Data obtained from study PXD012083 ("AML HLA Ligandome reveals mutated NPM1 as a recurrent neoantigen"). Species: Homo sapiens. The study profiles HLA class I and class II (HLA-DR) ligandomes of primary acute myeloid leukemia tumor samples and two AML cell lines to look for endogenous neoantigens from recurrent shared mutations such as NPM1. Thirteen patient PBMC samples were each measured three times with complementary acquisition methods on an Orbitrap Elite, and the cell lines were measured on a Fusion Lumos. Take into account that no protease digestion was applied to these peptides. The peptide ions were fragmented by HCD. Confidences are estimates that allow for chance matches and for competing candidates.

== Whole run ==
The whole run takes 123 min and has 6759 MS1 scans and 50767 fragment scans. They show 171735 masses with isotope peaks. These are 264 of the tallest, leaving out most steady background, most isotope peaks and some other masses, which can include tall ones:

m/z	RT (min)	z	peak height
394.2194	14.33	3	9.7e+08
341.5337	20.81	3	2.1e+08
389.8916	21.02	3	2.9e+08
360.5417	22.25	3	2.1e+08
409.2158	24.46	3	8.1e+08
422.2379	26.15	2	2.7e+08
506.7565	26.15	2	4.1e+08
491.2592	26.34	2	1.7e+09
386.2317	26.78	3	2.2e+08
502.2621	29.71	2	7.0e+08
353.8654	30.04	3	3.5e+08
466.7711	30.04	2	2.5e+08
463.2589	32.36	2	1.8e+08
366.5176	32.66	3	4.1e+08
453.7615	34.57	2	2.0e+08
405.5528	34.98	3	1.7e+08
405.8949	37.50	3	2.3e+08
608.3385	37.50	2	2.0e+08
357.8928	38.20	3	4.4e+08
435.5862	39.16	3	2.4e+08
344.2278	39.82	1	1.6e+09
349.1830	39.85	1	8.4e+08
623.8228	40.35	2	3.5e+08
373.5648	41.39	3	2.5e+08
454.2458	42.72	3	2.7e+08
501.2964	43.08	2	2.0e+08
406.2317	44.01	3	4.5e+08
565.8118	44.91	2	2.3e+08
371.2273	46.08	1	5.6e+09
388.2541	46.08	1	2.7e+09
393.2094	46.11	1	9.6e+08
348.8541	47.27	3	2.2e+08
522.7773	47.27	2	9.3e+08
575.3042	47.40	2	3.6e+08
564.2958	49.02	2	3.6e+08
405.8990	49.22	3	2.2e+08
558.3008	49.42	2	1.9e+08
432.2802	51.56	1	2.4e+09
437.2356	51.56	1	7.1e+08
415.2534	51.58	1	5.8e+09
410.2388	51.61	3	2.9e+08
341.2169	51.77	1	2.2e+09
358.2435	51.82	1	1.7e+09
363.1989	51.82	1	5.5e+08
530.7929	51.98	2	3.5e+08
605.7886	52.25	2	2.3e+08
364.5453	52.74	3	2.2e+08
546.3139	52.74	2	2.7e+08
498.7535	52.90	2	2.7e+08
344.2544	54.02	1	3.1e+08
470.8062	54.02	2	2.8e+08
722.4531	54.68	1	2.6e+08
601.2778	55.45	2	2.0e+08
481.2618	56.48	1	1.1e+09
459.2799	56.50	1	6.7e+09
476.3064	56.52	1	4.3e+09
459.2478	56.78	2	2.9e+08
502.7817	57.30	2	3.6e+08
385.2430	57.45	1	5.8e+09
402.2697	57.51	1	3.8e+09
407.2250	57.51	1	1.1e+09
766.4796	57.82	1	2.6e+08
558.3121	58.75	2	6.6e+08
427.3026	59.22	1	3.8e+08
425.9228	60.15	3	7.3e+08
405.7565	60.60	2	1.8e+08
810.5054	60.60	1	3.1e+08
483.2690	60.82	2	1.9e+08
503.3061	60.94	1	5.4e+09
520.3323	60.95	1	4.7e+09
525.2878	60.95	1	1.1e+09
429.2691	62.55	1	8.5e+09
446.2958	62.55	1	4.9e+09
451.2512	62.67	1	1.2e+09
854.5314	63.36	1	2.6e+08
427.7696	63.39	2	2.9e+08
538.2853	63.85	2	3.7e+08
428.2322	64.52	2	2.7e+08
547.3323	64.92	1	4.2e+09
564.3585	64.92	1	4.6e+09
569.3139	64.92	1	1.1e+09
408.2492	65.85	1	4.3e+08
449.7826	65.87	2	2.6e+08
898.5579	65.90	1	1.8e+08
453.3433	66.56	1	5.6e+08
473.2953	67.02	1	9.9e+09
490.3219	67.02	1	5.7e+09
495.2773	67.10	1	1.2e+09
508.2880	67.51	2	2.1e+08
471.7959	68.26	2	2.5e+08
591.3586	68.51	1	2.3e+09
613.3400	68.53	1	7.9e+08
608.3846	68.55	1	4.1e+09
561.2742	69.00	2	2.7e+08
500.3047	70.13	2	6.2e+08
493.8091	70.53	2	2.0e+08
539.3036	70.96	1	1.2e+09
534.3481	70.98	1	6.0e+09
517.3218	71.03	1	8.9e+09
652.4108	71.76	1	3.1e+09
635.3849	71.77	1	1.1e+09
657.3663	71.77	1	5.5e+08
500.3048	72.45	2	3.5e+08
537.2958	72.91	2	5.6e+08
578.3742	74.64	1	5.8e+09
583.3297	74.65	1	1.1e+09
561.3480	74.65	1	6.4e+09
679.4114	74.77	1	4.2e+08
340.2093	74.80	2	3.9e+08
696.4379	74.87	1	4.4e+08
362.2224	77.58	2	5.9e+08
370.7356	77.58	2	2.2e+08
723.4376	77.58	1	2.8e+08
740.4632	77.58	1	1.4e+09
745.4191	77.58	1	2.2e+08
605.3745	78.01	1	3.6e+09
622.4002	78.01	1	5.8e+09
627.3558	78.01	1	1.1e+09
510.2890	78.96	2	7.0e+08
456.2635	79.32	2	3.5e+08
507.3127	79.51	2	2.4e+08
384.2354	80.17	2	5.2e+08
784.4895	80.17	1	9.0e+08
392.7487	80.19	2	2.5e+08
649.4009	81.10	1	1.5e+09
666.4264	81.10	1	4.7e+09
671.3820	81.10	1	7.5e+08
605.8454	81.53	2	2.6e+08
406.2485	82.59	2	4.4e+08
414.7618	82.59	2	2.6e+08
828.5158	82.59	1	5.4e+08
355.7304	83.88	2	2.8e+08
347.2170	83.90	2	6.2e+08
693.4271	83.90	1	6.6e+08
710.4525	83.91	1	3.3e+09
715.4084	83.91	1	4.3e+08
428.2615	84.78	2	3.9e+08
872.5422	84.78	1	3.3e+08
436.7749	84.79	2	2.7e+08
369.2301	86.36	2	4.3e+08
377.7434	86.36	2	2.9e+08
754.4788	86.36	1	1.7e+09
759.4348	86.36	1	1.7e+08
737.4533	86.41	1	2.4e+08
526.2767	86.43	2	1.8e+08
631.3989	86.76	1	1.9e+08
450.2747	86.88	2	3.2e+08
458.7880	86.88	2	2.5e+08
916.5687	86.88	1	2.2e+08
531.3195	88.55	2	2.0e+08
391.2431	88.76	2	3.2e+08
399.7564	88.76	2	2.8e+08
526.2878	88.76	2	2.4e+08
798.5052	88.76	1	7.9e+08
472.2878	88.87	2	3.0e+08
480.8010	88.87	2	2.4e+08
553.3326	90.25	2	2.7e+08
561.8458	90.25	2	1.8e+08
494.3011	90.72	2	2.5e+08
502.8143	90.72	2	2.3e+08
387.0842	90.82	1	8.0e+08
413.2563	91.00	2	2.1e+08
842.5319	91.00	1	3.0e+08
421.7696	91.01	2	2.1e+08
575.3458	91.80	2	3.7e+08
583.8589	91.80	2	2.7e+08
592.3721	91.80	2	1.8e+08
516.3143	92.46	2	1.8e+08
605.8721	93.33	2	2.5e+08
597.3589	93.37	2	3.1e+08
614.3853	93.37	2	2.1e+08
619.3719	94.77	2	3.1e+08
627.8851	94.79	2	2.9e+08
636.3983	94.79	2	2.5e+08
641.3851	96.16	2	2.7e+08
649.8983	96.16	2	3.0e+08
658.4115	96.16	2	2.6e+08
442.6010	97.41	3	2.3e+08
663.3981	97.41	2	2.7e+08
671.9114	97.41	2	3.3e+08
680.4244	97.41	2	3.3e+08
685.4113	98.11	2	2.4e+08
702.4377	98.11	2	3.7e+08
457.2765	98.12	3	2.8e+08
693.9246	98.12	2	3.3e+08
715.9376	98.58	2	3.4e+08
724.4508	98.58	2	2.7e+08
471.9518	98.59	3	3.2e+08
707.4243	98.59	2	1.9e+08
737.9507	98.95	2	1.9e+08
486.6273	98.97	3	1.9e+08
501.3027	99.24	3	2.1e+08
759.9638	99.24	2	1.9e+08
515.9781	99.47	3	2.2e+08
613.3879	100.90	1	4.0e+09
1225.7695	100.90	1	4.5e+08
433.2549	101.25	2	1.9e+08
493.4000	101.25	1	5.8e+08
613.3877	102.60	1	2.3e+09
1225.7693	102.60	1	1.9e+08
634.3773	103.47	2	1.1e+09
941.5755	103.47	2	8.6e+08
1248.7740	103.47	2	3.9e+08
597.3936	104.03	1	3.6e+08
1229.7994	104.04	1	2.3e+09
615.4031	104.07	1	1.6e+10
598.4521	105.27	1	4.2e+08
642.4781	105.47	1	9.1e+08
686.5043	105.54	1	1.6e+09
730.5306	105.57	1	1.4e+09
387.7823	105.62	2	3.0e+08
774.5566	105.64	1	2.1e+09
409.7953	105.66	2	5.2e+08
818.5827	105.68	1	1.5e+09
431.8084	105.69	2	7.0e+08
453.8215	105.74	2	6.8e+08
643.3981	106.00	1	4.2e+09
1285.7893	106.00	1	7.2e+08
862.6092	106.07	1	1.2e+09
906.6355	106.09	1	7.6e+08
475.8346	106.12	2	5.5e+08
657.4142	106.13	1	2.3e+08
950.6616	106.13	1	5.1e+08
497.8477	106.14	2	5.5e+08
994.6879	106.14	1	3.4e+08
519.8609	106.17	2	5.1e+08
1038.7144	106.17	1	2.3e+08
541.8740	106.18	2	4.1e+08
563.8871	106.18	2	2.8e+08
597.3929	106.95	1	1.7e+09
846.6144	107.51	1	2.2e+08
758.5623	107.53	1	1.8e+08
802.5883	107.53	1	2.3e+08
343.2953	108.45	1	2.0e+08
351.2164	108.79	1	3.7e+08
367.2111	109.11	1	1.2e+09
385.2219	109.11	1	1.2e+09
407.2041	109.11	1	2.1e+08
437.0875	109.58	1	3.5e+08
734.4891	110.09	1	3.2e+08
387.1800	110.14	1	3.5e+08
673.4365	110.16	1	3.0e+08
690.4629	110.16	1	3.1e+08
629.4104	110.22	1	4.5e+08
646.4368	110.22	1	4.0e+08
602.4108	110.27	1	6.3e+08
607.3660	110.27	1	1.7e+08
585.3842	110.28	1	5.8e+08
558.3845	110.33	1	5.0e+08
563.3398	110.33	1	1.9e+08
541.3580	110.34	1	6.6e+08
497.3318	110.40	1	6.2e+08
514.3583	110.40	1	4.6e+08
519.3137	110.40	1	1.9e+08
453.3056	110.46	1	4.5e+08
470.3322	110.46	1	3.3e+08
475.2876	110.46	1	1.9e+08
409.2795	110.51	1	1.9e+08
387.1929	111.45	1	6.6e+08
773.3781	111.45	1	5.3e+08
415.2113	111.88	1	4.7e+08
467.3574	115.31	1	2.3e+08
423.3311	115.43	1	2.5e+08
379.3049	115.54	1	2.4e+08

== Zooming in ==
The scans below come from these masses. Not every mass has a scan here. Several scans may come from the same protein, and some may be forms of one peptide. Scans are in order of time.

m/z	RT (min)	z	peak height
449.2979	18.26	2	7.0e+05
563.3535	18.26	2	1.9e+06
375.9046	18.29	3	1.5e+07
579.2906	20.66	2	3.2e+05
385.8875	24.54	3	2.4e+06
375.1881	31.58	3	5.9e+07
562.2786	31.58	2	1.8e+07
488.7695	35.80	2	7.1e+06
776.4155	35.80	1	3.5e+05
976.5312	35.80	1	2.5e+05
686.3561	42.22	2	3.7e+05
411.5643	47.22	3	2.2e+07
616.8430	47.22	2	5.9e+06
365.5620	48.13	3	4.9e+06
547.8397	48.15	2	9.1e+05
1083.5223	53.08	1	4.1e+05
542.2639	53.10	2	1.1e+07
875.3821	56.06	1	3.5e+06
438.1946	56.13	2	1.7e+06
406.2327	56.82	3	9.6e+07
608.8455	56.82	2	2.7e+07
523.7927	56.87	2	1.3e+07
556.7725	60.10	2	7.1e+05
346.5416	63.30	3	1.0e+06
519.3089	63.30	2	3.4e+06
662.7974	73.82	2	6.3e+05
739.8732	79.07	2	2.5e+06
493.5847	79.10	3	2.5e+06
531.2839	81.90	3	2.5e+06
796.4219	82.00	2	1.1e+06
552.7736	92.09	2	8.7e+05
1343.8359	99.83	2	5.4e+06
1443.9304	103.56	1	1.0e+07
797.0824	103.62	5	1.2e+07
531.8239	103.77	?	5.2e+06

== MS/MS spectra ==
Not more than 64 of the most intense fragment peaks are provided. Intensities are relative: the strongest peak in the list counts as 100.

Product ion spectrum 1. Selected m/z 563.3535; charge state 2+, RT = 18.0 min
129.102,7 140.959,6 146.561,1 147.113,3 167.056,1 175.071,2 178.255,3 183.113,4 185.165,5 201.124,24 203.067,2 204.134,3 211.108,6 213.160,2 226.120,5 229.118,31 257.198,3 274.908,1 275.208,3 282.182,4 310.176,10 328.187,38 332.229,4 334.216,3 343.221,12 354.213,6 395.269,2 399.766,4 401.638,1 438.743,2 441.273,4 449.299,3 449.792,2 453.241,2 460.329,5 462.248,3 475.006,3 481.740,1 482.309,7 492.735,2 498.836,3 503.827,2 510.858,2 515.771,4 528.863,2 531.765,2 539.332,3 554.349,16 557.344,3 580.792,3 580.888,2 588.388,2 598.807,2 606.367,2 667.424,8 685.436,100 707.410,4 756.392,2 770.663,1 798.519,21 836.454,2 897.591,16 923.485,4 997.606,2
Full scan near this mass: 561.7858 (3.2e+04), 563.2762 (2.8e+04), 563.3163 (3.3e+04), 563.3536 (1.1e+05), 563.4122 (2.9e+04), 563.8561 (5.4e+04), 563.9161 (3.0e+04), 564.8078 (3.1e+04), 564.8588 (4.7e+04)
Annotated peaks: y1-18 = 129.102, y1 = 147.113, internal-VI-28 = 185.165, a2 = 201.124, y2 = 204.134, b2-18 = 211.108, internal-VI = 213.160, internal-PQ = 226.120, b2 = 229.118, internal-KK = 257.198, b3-18 = 310.176, b3 = 328.187, y3 = 332.229, y6(2+) = 343.221, internal-PQK = 354.213, y7(2+) = 399.766, b4 = 441.273, y8(2+) = 449.299, y4 = 460.329, internal-PQKK = 482.309, y9(2+) = 498.836, internal-PQKKG = 539.332, precursor-18(2+) = 554.349, y5 = 588.388, y6 = 685.436, y7 = 798.519, y8 = 897.591
Proposed sequence: EVVIPQKKGK
Certainty: 0.99

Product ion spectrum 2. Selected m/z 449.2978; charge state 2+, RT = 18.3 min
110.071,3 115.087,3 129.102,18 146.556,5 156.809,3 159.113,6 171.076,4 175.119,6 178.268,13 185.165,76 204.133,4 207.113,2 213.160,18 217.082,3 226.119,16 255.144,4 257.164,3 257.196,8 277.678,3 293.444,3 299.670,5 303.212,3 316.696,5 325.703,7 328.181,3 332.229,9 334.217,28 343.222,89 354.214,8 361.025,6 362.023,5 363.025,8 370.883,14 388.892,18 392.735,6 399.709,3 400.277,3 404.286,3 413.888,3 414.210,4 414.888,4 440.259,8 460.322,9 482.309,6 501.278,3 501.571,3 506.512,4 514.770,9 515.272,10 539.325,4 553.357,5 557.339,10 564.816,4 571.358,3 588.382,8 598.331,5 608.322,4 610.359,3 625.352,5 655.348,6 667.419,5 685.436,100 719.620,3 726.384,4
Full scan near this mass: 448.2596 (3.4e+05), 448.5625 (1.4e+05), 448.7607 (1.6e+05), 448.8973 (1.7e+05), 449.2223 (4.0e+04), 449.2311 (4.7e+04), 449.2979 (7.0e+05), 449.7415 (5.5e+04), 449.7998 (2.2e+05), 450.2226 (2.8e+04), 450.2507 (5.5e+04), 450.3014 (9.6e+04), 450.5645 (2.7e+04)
Compared with scan 1, this peptide measures about 228.11 Da lighter. Recurring here: scan 1's y2, y3, y4, y5, y6 and y6(2+). Shifted by that mass: that scan's b4 to 213.160 (b2 here).
Annotated peaks: y1-18 = 129.102, a2 = 185.165, y2 = 204.133, b2 = 213.160, internal-PQ = 226.119, internal-KK = 257.196, y3 = 332.229, y6(2+) = 343.222, internal-PQK = 354.214, y4 = 460.322, internal-PQKK = 482.309, y5-17 = 571.358, y5 = 588.382, y6 = 685.436
Proposed sequence: VIPQKKGK
Certainty: 0.95

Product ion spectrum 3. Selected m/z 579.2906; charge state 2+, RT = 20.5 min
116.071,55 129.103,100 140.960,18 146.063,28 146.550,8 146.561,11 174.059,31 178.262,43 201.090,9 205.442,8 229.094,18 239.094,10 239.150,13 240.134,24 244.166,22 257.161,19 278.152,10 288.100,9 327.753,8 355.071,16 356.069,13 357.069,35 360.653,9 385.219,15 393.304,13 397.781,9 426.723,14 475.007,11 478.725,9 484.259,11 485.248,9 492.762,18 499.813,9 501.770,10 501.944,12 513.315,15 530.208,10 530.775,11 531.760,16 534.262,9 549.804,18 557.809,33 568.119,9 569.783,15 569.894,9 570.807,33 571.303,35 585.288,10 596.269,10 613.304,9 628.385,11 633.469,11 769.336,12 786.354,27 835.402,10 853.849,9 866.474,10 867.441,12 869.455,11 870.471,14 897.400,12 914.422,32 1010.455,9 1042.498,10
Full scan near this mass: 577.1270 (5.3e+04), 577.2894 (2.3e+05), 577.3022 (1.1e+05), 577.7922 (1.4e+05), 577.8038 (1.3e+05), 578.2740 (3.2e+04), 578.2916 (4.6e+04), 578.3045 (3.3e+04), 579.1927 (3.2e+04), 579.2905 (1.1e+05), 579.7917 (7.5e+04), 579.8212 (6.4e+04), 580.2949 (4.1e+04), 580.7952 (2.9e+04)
Annotated peaks: y1 = 116.071, a1 = 146.063, b1 = 174.059, y2 = 244.166, b2 = 288.100, internal-QKQ = 385.219, y8-17(2+) = 484.259, internal-NNQK = 485.248, y8(2+) = 492.762, internal-KQQK = 513.315, b4 = 530.208, y5 = 628.385, b6-17 = 769.336, b6 = 786.354, y7 = 870.471, b7-17 = 897.400, b7 = 914.422, b8 = 1042.498
Proposed sequence: (+42.01)-MNNQKQQKP
Certainty: 0.99

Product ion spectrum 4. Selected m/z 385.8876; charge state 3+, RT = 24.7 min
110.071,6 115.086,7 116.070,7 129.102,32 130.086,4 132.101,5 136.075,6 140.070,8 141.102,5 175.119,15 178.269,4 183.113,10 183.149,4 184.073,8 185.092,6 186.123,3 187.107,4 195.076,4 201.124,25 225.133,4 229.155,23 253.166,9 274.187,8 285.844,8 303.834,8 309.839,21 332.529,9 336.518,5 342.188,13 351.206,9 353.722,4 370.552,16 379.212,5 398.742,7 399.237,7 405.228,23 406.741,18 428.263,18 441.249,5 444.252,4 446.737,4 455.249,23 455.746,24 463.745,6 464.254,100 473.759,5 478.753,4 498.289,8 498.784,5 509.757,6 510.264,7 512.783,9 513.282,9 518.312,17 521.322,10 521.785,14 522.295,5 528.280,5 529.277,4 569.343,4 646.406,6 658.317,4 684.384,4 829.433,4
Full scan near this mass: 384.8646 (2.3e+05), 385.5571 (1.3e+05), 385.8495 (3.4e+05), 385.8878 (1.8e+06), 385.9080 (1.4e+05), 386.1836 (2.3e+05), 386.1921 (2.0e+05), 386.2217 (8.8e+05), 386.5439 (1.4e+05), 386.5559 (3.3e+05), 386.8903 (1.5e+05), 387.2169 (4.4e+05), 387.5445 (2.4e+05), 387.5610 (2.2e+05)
Annotated peaks: y1 = 132.101, y2 = 229.155, b2-17 = 253.166, y6(2+) = 379.212, b3 = 399.237, b6(2+) = 406.741, y4-17 = 455.249, b7-17(2+) = 455.746, b7(2+) = 464.254, b4-18 = 510.264, b8(2+) = 512.783, y8-17(2+) = 513.282, y8(2+) = 521.785, b4 = 528.280, internal-ERKD = 529.277, b5 = 684.384
Proposed sequence: IREERKDPL
Certainty: 0.99

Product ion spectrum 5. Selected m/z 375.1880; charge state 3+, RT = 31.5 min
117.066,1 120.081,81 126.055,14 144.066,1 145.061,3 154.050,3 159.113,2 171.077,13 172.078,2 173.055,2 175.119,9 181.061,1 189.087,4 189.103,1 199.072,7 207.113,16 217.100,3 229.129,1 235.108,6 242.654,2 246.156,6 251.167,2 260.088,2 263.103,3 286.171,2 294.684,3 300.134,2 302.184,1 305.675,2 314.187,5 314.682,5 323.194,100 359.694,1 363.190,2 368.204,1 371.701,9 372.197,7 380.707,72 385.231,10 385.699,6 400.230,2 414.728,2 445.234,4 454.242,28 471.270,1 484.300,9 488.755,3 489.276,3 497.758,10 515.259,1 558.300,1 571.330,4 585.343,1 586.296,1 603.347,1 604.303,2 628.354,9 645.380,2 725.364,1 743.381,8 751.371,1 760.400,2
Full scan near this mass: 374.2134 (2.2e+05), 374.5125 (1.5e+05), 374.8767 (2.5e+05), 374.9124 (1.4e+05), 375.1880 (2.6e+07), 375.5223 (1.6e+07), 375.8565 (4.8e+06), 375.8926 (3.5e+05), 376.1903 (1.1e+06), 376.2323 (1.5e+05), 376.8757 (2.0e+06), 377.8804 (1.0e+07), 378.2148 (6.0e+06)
Annotated peaks: internal-GS-28 = 117.066, F immonium = 120.081, internal-GS = 145.061, internal-DG = 173.055, y1 = 175.119, a2 = 189.087, b2-18 = 199.072, internal-SF-28 = 207.113, internal-SF-18 = 217.100, y2-17 = 229.129, internal-SF = 235.108, y4-17(2+) = 242.654, y2 = 246.156, y4(2+) = 251.167, internal-DGS = 260.088, internal-FD = 263.103, y5-17(2+) = 286.171, y5(2+) = 294.684, y6-18(2+) = 314.187, y6-17(2+) = 314.682, y6(2+) = 323.194, y7-18(2+) = 371.701, y7-17(2+) = 372.197, y7(2+) = 380.707, y3-17 = 385.231, internal-GSVR = 400.230, y8-18(2+) = 445.234, y8(2+) = 454.242, y4-17 = 484.300, y9-18(2+) = 488.755, y9(2+) = 497.758, y5-17 = 571.330, y6-17 = 628.354, y6 = 645.380, y7-17 = 743.381, y7 = 760.400
Proposed sequence: ESFDGSVRAR
Certainty: 0.99

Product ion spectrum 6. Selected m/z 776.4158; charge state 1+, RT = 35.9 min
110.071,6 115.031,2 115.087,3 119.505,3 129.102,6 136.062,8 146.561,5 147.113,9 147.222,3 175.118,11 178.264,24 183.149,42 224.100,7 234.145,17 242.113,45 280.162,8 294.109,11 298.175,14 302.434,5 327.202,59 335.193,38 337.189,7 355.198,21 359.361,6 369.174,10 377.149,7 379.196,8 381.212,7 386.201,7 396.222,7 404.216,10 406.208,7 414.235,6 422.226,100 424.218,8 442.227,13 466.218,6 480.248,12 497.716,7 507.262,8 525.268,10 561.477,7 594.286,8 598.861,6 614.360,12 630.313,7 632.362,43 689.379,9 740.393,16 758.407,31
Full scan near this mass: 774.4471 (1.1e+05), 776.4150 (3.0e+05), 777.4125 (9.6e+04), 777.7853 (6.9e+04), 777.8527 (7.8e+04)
Annotated peaks: y1-18 = 129.102, y1 = 147.113, y2 = 234.145, b3 = 242.113, internal-PIS = 298.175, a4 = 327.202, y3 = 335.193, b4-18 = 337.189, b4 = 355.198, y4-18 = 404.216, a5 = 414.235, y4 = 422.226, b5-18 = 424.218, b5 = 442.227, b6-18 = 525.268, b7 = 630.313, y6 = 632.362, y7 = 689.379, precursor-18 = 758.407
Proposed sequence: SGPISTSK
Certainty: 0.99

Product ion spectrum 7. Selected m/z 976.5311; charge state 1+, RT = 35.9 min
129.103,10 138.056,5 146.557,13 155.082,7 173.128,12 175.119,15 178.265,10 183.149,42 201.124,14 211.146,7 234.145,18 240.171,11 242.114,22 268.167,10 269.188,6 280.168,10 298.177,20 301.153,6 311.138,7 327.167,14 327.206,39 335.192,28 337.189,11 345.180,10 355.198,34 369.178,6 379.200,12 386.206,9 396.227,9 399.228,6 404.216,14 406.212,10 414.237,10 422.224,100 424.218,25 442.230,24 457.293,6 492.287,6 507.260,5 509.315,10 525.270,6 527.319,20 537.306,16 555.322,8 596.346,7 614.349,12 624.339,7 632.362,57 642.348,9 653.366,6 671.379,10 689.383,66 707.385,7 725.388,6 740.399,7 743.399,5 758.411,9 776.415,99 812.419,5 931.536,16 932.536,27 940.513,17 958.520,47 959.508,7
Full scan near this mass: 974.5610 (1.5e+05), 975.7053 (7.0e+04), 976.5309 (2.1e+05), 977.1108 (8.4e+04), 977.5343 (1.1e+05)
Relative to scan 6, the neutral mass is about 200.12 Da heavier. The peaks in common include scan 6's y2, y3, y4, y6 and y7. Moved by the same mass: scan 6's b3 to 442.230 (b5 here), b5 to 642.348 (b7 here).
Annotated peaks: y1-18 = 129.103, internal-GP = 155.082, a2 = 173.128, internal-PI-28 = 183.149, b2 = 201.124, internal-PI = 211.146, y2 = 234.145, internal-SGP = 242.114, internal-GPI = 268.167, internal-PIS-18 = 280.168, internal-PIS = 298.177, y3 = 335.192, b4 = 345.180, internal-ISGP = 355.198, y4-18 = 404.216, a5 = 414.237, y4 = 422.224, b5-18 = 424.218, b5 = 442.230, b6-18 = 537.306, y6-18 = 614.349, b7-18 = 624.339, y6 = 632.362, b7 = 642.348, y7-18 = 671.379, y7 = 689.383, b8-18 = 725.388, b8 = 743.399, y8-18 = 758.411, y8 = 776.415, b9-18 = 812.419, precursor-18 = 958.520, precursor-17 = 959.508
Proposed sequence: SISGPISTSK
Certainty: 0.99

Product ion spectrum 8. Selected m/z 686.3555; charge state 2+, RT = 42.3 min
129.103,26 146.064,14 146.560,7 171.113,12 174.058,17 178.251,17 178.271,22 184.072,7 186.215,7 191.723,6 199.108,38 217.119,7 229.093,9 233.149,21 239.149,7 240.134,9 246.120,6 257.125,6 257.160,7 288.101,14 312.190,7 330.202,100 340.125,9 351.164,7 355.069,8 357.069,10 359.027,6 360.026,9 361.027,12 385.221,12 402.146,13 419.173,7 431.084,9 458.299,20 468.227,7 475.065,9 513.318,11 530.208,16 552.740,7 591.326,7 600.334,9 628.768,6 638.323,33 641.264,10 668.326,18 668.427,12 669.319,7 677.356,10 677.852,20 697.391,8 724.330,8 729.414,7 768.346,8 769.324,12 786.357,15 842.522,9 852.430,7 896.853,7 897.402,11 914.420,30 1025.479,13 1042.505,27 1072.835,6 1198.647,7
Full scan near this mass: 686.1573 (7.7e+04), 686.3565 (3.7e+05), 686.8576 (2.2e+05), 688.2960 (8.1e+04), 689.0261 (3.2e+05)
Relative to scan 3, the neutral mass is about 214.13 Da heavier. Shared peaks include that scan's b1, b2, b4, b6, b7 and b8. Moved by the same mass: scan 3's y1 to 330.202 (y3 here), y2 to 458.299 (y4 here), y5 to 842.522 (y7 here).
Annotated peaks: a1 = 146.064, internal-PT-28 = 171.113, b1 = 174.058, internal-PT = 199.108, internal-NN = 229.093, y2 = 233.149, internal-QQ = 257.125, internal-QK = 257.160, b2 = 288.101, y3-18 = 312.190, y3 = 330.202, internal-QKQ = 385.221, b3 = 402.146, y4 = 458.299, internal-KQQK = 513.318, b4 = 530.208, y10-17(2+) = 591.326, b5-17 = 641.264, precursor-18(2+) = 677.356, precursor-17(2+) = 677.852, y6-17 = 697.391, b6-18 = 768.346, b6-17 = 769.324, b6 = 786.357, y7 = 842.522, b7-17 = 897.402, b7 = 914.420, b8-17 = 1025.479, b8 = 1042.505, y10 = 1198.647
Proposed sequence: (+42.01)-MNNQKQQKPTL
Certainty: 0.99

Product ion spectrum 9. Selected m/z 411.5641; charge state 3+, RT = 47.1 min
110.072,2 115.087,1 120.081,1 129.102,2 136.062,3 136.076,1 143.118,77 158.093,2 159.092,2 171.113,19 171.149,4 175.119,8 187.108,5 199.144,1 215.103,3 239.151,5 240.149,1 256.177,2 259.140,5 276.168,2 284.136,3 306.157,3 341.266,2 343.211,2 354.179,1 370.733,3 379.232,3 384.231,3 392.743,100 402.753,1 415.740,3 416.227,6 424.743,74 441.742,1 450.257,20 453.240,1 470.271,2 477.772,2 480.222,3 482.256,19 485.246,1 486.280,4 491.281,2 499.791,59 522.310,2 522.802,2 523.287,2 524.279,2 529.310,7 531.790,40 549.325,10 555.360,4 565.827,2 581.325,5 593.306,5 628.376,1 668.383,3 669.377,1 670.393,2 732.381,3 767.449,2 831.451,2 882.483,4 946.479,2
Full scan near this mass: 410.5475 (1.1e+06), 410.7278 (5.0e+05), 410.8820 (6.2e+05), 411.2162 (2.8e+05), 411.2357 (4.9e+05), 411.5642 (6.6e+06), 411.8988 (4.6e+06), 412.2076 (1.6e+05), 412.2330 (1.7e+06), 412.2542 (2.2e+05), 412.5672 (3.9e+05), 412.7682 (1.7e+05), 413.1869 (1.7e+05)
Annotated peaks: a2 = 143.118, y1-17 = 158.093, b2 = 171.113, internal-VV-28 = 171.149, y1 = 175.119, internal-VD-28 = 187.108, internal-VV = 199.144, internal-VD = 215.103, internal-VR = 256.177, y2-17 = 259.140, y2 = 276.168, y7-64(2+) = 392.743, y7-18(2+) = 415.740, y7-17(2+) = 416.227, y7(2+) = 424.743, y8-64(2+) = 450.257, internal-VDVR = 470.271, y4 = 480.222, y8(2+) = 482.256, y9-64(2+) = 499.791, y5-64 = 529.310, y9(2+) = 531.790, y10-64(2+) = 549.325, y10(2+) = 581.325, y5 = 593.306, y6-17 = 732.381, y7-17 = 831.451, y8-17 = 946.479
Proposed sequence: AVVDVRIGM(+15.99)TR
Certainty: 0.99

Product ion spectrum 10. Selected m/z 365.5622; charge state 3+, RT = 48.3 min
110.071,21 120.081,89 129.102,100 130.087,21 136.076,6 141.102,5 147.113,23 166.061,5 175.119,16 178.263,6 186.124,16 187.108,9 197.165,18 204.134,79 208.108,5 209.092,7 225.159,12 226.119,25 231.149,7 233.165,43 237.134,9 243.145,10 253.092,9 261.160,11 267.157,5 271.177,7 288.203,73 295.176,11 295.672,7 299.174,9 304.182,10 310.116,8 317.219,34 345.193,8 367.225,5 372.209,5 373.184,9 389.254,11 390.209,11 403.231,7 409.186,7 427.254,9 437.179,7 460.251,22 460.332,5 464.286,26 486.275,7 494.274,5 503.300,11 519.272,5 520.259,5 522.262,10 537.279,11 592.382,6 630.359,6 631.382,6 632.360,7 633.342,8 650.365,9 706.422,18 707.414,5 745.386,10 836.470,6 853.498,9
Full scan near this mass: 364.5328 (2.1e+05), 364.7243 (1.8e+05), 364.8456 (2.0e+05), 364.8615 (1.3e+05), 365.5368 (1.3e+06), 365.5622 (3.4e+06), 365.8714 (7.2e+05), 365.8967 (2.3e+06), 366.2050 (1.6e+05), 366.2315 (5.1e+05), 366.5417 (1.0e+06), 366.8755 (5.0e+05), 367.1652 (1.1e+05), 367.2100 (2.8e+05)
Annotated peaks: F immonium = 120.081, y1-18 = 129.102, y1-17 = 130.087, y1 = 147.113, b3-18(2+) = 186.124, y2-17 = 187.108, y2 = 204.134, b2-17 = 225.159, internal-LF-28 = 233.165, b4-18(2+) = 243.145, internal-LF = 261.160, y3 = 317.219, b3 = 389.254, y7(2+) = 427.254, y4 = 464.286, b4-17 = 486.275, b4 = 503.300, internal-FNKF = 537.279, y5 = 592.382, b5 = 631.382, y6 = 706.422, y7-17 = 836.470, y7 = 853.498
Proposed sequence: KLFNKFIGK
Certainty: 0.99
Probable second peptide in the scan: LVHDGLGDLR [z=3] - y1 = 175.119, y2 = 288.203, y3 = 403.231, y4 = 460.251, y6 = 630.359, y7 = 745.386

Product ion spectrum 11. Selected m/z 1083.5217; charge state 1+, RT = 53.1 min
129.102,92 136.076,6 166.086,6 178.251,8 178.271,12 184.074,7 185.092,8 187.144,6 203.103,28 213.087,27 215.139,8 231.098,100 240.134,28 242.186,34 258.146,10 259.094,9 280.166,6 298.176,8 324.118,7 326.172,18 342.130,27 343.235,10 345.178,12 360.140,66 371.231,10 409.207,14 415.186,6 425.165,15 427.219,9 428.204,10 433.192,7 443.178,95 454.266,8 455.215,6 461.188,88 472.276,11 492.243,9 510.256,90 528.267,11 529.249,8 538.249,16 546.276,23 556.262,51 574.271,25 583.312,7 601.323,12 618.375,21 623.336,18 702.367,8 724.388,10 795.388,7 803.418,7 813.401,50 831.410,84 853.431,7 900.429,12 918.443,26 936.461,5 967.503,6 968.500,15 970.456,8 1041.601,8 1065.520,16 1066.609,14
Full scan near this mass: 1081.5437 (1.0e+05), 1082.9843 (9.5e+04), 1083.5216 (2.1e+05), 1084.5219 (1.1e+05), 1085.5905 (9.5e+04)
Annotated peaks: y1 = 166.086, internal-TL-28 = 187.144, a2 = 203.103, internal-TL = 215.139, b2 = 231.098, internal-KE-18 = 240.134, internal-LK = 242.186, internal-KE = 258.146, internal-EE = 259.094, internal-TLK = 343.235, internal-KES = 345.178, b3 = 360.140, internal-LKE = 371.231, a4 = 433.192, b4-18 = 443.178, b4 = 461.188, internal-ETLK = 472.276, y4-18 = 492.243, y4 = 510.256, a5 = 546.276, b5-18 = 556.262, b5 = 574.271, y5 = 623.336, b6 = 702.367, y6 = 724.388, a7 = 803.418, b7-18 = 813.401, b7 = 831.410, y7 = 853.431, b8-18 = 900.429, b8 = 918.443, precursor-18 = 1065.520
Proposed sequence: TEETLKESF
Certainty: 0.99

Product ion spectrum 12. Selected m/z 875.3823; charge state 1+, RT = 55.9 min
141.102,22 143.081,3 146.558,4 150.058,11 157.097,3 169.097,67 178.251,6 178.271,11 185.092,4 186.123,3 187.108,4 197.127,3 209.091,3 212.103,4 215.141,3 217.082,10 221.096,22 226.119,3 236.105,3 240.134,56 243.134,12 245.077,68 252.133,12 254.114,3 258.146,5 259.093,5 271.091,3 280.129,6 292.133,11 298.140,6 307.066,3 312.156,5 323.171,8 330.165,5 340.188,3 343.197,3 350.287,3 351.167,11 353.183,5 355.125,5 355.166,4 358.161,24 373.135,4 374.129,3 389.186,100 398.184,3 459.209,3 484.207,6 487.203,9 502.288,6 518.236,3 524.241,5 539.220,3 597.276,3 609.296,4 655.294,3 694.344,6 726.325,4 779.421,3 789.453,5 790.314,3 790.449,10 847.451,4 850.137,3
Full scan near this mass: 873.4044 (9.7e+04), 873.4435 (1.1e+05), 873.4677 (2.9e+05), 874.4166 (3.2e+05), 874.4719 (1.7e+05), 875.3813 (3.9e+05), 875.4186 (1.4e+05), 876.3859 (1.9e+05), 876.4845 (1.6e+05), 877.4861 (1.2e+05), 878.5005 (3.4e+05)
Annotated peaks: internal-PA-28 = 141.102, internal-AA = 143.081, y1 = 150.058, internal-PA = 169.097, internal-EI-28 = 215.141, a2 = 217.082, y2 = 221.096, internal-PAA = 240.134, internal-EI = 243.134, b2 = 245.077, internal-EPA-18 = 280.129, y3 = 292.133, internal-EPA = 298.140, a3 = 330.165, internal-IEP = 340.188, b3 = 358.161, y4 = 389.186, a4 = 459.209, b4 = 487.203, b6 = 655.294, b7 = 726.325
Proposed sequence: DEIEPAAM
Certainty: 0.99

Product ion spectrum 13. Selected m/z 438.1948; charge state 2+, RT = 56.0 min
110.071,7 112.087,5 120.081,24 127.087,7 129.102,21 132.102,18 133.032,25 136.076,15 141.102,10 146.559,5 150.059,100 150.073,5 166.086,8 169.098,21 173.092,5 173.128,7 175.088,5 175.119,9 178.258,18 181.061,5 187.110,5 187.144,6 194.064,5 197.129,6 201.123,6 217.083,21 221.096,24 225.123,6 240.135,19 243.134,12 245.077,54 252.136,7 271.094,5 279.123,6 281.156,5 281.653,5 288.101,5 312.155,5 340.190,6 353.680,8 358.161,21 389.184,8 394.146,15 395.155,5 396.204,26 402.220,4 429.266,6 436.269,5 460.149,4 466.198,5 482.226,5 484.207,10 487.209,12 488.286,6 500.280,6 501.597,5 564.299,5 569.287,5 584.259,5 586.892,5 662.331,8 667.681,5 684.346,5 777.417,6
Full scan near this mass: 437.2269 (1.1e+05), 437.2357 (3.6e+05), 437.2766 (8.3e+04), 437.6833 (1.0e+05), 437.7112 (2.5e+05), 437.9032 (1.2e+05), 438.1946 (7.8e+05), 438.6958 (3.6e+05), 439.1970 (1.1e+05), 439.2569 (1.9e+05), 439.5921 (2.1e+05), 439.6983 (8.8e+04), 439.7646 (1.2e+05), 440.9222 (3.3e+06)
The same neutral mass as scan 12, at another charge and at about the same time. The peaks in common include scan 12's b2, b3, b4, y1, y2 and y4.
Annotated peaks: y1 = 150.059, a2 = 217.083, y2 = 221.096, internal-PAA = 240.135, b2 = 245.077, internal-IEP = 340.190, b3 = 358.161, y4 = 389.184, b4 = 487.209, b5 = 584.259
Proposed sequence: DEIEPAAM
Certainty: 0.99

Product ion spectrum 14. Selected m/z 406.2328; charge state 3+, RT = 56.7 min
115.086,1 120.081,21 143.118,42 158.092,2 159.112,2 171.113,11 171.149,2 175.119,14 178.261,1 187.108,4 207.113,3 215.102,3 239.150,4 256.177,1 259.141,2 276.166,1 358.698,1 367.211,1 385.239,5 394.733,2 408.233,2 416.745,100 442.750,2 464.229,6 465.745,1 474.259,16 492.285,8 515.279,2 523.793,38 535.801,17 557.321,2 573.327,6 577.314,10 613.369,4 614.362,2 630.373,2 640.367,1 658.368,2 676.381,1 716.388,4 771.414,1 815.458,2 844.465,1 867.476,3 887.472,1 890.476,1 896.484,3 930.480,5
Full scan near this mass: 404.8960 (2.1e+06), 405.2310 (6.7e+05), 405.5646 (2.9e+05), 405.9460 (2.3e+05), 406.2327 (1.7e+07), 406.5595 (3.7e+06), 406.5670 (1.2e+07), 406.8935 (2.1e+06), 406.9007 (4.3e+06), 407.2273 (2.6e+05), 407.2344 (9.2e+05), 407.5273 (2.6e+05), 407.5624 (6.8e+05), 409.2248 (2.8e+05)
Compared with scan 9, the neutral mass is about 15.99 Da lighter. Recurring here: that scan's b2, y1 and y2. Shifted by that mass, divided by the ion's charge: scan 9's y4 to 464.229, y5 to 577.314, y7(2+) to 416.745, y8(2+) to 474.259, y9(2+) to 523.793.
Annotated peaks: a2 = 143.118, y1-17 = 158.092, b2 = 171.113, y1 = 175.119, internal-VD-28 = 187.108, internal-VD = 215.102, internal-VR = 256.177, y2-17 = 259.141, y2 = 276.166, y6-17(2+) = 358.698, y6(2+) = 367.211, y7-17(2+) = 408.233, y7(2+) = 416.745, y4 = 464.229, y8-17(2+) = 465.745, y8(2+) = 474.259, y9-17(2+) = 515.279, y9(2+) = 523.793, y10(2+) = 573.327, y5 = 577.314, y6-17 = 716.388, y7-17 = 815.458, y8-17 = 930.480
Proposed sequence: AVVDVRIGMTR
Certainty: 0.99

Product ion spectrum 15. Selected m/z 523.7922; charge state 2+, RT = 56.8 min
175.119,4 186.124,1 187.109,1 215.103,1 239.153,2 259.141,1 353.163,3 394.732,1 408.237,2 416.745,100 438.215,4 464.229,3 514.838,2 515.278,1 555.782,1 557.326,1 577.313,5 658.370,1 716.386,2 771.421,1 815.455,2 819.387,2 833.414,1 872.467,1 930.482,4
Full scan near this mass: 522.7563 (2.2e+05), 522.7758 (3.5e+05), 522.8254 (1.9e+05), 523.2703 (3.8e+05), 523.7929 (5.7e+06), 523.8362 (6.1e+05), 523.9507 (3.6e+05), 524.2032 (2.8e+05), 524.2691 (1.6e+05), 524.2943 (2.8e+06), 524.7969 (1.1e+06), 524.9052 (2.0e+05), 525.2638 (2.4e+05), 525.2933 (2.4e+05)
Compared with scan 14, this peptide measures about 170.11 Da lighter. Shared peaks include that scan's y1, y4, y5 and y7(2+).
Annotated peaks: y1 = 175.119, a2 = 187.109, b2 = 215.103, y2-17 = 259.141, y7-17(2+) = 408.237, y7(2+) = 416.745, y4 = 464.229, precursor-17(2+) = 515.278, y5 = 577.313, y6-17 = 716.386, b7 = 771.421, y7-17 = 815.455, b8 = 872.467, y8-17 = 930.482
Proposed sequence: VDVRIGMTR
Certainty: 0.99

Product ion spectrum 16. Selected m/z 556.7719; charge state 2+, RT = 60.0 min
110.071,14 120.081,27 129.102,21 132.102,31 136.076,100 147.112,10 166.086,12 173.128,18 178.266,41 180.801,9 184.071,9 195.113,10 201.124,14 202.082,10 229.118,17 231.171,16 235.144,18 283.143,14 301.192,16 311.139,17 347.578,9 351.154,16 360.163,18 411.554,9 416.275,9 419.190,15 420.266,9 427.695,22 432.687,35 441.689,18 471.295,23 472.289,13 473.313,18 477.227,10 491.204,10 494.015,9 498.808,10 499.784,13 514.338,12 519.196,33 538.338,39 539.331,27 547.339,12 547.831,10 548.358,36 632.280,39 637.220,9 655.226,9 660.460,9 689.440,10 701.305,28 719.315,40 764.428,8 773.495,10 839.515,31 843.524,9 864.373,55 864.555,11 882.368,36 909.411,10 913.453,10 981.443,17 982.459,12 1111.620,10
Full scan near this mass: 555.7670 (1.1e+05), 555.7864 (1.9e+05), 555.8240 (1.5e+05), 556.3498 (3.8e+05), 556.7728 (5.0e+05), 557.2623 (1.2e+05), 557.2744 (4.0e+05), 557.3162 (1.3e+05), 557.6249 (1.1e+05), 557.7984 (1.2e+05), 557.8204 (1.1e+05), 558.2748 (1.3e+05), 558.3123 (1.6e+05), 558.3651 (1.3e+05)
Annotated peaks: H immonium = 110.071, y1 = 132.102, Y immonium = 136.076, internal-IS-28 = 173.128, internal-IS = 201.124, y2 = 231.171, b6-18(2+) = 351.154, b6(2+) = 360.163, b7-18(2+) = 432.687, b7(2+) = 441.689, a4 = 491.204, b4 = 519.196, b5 = 632.280, b6-18 = 701.305, b6 = 719.315, b7-18 = 864.373, b7 = 882.368, b8 = 981.443
Proposed sequence: DEHHISYVI
Certainty: 0.85

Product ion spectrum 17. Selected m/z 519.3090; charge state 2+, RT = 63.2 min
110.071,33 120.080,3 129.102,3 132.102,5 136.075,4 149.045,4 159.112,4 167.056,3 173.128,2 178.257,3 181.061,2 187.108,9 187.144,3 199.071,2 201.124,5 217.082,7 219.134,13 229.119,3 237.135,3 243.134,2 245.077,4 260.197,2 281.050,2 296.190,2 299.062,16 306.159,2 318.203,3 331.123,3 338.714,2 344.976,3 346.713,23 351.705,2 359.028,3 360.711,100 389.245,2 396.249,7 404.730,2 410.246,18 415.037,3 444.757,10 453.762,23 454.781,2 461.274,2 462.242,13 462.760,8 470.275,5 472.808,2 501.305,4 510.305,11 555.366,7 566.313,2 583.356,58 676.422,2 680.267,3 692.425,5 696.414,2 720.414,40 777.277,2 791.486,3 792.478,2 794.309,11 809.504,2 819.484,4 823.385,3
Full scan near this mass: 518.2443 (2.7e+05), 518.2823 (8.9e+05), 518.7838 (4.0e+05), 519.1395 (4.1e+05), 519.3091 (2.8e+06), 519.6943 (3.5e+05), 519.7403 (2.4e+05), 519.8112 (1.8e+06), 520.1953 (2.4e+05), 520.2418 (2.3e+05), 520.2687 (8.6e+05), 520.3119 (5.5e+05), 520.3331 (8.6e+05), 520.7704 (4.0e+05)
Annotated peaks: H immonium = 110.071, y1 = 132.102, internal-VS-28 = 159.112, internal-VS = 187.108, y2-18 = 201.124, y2 = 219.134, internal-HV = 237.135, y3 = 318.203, b6-18(2+) = 351.705, b6(2+) = 360.711, b7(2+) = 410.246, b8-18(2+) = 444.757, b8(2+) = 453.762, b4 = 470.275, precursor-18(2+) = 510.305, a5 = 555.366, b5 = 583.356, a6 = 692.425, b6 = 720.414, a7 = 791.486, b7 = 819.484
Proposed sequence: ERAIIHVSL
Certainty: 0.98

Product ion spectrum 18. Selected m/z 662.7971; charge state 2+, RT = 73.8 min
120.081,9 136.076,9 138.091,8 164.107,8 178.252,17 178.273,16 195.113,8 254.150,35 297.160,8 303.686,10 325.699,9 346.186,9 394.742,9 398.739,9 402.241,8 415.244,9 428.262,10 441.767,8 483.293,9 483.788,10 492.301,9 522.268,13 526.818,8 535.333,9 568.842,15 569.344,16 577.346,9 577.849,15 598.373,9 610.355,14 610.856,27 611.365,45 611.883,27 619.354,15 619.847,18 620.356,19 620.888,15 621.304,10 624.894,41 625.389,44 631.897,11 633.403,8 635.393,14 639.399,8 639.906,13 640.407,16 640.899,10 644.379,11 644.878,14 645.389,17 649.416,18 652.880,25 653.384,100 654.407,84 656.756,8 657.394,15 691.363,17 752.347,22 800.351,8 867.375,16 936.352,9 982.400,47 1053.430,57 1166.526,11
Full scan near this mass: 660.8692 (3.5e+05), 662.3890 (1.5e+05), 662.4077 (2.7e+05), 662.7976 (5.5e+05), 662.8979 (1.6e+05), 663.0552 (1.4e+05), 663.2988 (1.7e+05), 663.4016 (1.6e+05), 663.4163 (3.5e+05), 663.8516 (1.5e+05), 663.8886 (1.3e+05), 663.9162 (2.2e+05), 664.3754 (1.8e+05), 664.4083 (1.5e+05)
Annotated peaks: b3-18 = 254.150, y5 = 621.304, y6 = 752.347, y7 = 867.375, y8 = 982.400, y9 = 1053.430, y10 = 1166.526
Proposed sequence: GTLADDMMRTDV
Certainty: 0.99

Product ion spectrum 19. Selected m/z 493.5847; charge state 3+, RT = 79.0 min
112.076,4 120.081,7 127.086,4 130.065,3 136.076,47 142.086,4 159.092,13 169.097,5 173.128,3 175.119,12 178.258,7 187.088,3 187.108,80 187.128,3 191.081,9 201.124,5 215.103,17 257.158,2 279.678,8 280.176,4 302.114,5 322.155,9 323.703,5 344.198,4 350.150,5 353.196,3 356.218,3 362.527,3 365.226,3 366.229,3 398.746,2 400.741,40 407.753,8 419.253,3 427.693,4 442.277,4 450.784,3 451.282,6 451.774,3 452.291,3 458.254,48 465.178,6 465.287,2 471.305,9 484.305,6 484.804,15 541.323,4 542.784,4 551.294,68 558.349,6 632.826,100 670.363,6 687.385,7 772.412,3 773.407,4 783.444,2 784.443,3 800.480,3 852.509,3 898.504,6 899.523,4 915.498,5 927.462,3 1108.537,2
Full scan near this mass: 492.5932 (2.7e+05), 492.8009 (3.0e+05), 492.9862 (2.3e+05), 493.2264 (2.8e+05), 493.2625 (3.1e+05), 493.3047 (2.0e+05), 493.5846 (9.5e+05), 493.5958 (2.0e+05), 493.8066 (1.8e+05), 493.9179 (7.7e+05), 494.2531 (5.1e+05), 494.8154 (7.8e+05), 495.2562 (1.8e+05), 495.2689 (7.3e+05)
Annotated peaks: Y immonium = 136.076, W immonium = 159.092, y1 = 175.119, a2 = 187.108, b2 = 215.103, y5(2+) = 279.678, internal-WD = 302.114, internal-YW-28 = 322.155, y6(2+) = 344.198, internal-YW = 350.150, y7(2+) = 400.741, y8(2+) = 458.254, internal-YWD = 465.178, y4-17 = 484.305, y5-17 = 541.323, y9-17(2+) = 542.784, y9(2+) = 551.294, y5 = 558.349, y10(2+) = 632.826, y6-17 = 670.363, y6 = 687.385, y7-17 = 783.444, y7 = 800.480, y8 = 915.498
Proposed sequence: DVYWDIEGAVRR
Certainty: 0.99

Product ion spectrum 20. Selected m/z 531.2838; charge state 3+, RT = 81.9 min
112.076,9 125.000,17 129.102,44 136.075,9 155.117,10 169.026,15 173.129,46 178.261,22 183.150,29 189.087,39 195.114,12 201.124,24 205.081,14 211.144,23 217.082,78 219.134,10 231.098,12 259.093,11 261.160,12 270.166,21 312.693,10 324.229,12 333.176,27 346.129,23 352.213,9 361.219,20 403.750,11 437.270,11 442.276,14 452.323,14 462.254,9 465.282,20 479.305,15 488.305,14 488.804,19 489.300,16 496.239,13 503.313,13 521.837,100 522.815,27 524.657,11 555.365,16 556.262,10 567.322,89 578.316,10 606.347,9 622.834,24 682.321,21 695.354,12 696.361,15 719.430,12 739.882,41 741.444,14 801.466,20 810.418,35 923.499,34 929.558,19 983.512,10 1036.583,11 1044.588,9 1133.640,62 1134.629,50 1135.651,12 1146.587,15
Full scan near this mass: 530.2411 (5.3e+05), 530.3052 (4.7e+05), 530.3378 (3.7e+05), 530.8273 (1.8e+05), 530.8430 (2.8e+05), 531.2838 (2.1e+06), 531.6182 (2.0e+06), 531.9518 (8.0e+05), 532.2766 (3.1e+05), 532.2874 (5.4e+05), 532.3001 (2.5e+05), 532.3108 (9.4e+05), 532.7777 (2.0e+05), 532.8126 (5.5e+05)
Annotated peaks: Y immonium = 136.075, a2 = 173.129, b2 = 201.124, y2 = 205.081, internal-PIL = 324.229, y3 = 333.176, internal-PILK = 452.323, y7(2+) = 462.254, y4 = 496.239, b5 = 556.262, y9(2+) = 567.322, y10-18(2+) = 622.834, y5 = 682.321, y11(2+) = 696.361, y12(2+) = 739.882, internal-PILKWY = 801.466, y6 = 810.418, y7 = 923.499, y8 = 1036.583, y9 = 1133.640
Proposed sequence: LSEEPILKWYKDA
Certainty: 0.99

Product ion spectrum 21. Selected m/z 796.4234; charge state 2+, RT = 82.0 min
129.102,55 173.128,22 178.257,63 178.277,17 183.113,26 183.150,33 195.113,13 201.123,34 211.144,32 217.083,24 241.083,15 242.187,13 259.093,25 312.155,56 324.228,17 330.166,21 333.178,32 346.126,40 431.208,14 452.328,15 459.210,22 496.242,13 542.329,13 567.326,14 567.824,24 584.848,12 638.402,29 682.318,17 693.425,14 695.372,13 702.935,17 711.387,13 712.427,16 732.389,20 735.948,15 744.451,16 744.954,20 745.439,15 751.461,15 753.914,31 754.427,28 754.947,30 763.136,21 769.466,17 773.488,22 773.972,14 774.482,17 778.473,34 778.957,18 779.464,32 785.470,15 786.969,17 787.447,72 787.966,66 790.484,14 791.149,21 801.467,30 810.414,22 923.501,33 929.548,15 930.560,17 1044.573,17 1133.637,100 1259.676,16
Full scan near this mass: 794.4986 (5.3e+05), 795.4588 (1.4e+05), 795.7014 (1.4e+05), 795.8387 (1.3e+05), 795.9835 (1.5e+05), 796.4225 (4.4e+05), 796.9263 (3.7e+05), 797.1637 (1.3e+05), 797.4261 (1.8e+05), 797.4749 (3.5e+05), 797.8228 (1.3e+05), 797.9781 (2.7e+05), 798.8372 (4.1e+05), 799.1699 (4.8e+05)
The same neutral mass as scan 20, in a different charge state and at about the same time. The peaks in common include scan 20's b2, y3, y4, y5, y6, y7, y9 and y9(2+).
Annotated peaks: a2 = 173.128, b2-18 = 183.113, b2 = 201.123, b3-18 = 312.155, internal-PIL = 324.228, b3 = 330.166, y3 = 333.178, internal-SEE = 346.126, internal-PILK = 452.328, b4 = 459.210, y4 = 496.242, y9(2+) = 567.326, internal-PILKW = 638.402, y5 = 682.318, internal-PILKWY = 801.467, y6 = 810.414, y7 = 923.501, y9 = 1133.637, b10 = 1259.676
Proposed sequence: LSEEPILKWYKDA
Certainty: 0.99

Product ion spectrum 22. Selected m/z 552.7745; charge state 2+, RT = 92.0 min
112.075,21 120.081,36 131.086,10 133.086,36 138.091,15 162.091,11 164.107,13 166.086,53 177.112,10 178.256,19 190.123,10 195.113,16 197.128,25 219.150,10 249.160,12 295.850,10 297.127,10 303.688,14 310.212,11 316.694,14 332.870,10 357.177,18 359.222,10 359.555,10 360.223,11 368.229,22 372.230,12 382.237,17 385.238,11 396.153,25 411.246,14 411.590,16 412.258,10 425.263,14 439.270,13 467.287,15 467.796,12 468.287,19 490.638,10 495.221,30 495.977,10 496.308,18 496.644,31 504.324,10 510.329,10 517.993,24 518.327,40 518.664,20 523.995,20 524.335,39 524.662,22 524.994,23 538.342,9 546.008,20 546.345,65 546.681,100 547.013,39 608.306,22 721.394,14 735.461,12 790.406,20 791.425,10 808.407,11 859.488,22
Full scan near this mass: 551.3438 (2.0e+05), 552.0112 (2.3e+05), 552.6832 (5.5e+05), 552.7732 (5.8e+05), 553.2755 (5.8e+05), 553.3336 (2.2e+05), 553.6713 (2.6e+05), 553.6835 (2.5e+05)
Annotated peaks: F immonium = 120.081, y1 = 166.086, y2 = 297.127, b3 = 396.153, b4 = 495.221, b5 = 608.306, b6 = 721.394, b7-18 = 790.406
Proposed sequence: EEHVILSMF
Certainty: 0.99

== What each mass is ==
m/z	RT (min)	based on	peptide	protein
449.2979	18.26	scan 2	VIPQKKGK	NCL
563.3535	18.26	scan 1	EVVIPQKKGK	NCL
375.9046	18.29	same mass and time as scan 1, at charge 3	EVVIPQKKGK	NCL
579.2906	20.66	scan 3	(+42.01)-MNNQKQQKP	BZW1
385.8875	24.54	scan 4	IREERKDPL	SPECC1L
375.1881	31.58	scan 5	ESFDGSVRAR	NCL
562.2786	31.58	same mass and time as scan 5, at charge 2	ESFDGSVRAR	NCL
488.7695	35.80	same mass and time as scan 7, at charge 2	SISGPISTSK	SPECC1L
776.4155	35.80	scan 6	SGPISTSK	SPECC1L
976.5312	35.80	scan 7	SISGPISTSK	SPECC1L
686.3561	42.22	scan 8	(+42.01)-MNNQKQQKPTL	BZW1
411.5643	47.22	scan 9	AVVDVRIGM(+15.99)TR	NCL
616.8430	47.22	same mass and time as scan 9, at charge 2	AVVDVRIGM(+15.99)TR	NCL
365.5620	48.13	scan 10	KLFNKFIGK	IREB2
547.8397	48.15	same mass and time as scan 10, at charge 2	KLFNKFIGK	IREB2
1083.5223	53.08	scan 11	TEETLKESF	NCL
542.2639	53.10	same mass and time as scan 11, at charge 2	TEETLKESF	NCL
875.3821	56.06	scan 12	DEIEPAAM	NCL
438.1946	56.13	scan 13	DEIEPAAM	NCL
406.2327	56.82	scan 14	AVVDVRIGMTR	NCL
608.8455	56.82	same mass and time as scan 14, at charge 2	AVVDVRIGMTR	NCL
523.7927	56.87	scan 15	VDVRIGMTR	NCL
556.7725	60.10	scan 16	DEHHISYVI	SPECC1L
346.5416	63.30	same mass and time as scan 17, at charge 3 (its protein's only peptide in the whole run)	ERAIIHVSL	TONSL (rests on one peptide)
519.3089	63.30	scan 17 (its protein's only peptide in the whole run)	ERAIIHVSL	TONSL (rests on one peptide)
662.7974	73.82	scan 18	GTLADDMMRTDV	BZW1
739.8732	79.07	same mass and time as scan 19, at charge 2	DVYWDIEGAVRR	PIGS
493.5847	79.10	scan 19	DVYWDIEGAVRR	PIGS
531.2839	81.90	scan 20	LSEEPILKWYKDA	BZW1
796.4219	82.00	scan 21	LSEEPILKWYKDA	BZW1
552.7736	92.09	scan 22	EEHVILSMF	IREB2
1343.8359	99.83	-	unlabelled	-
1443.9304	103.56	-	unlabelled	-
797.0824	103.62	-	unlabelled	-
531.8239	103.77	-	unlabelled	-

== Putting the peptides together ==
- Scans 1, 2, 5, 9, 11, 12, 13, 14 and 15: 7 peptides of Nucleolin (NCL, P19338). These scans cover residues 45-54, 168-175, 337-347 and 584-599 of its 710 residues.
- Scans 3, 8, 18, 20 and 21: 4 peptides of eIF5-mimic protein 2 (BZW1, Q7L1Q6). These scans cover residues 1-11, 84-95 and 372-384 of its 419 residues.
- Scans 4, 6, 7 and 16: 4 peptides of Cytospin-A (SPECC1L, Q69YQ0). These scans cover residues 471-479, 887-896 and 994-1002 of its 1117 residues.
- Scans 10 and 22: 2 peptides of Iron-responsive element-binding protein 2 (IREB2, P48200). These scans cover residues 676-684 and 803-811 of its 963 residues.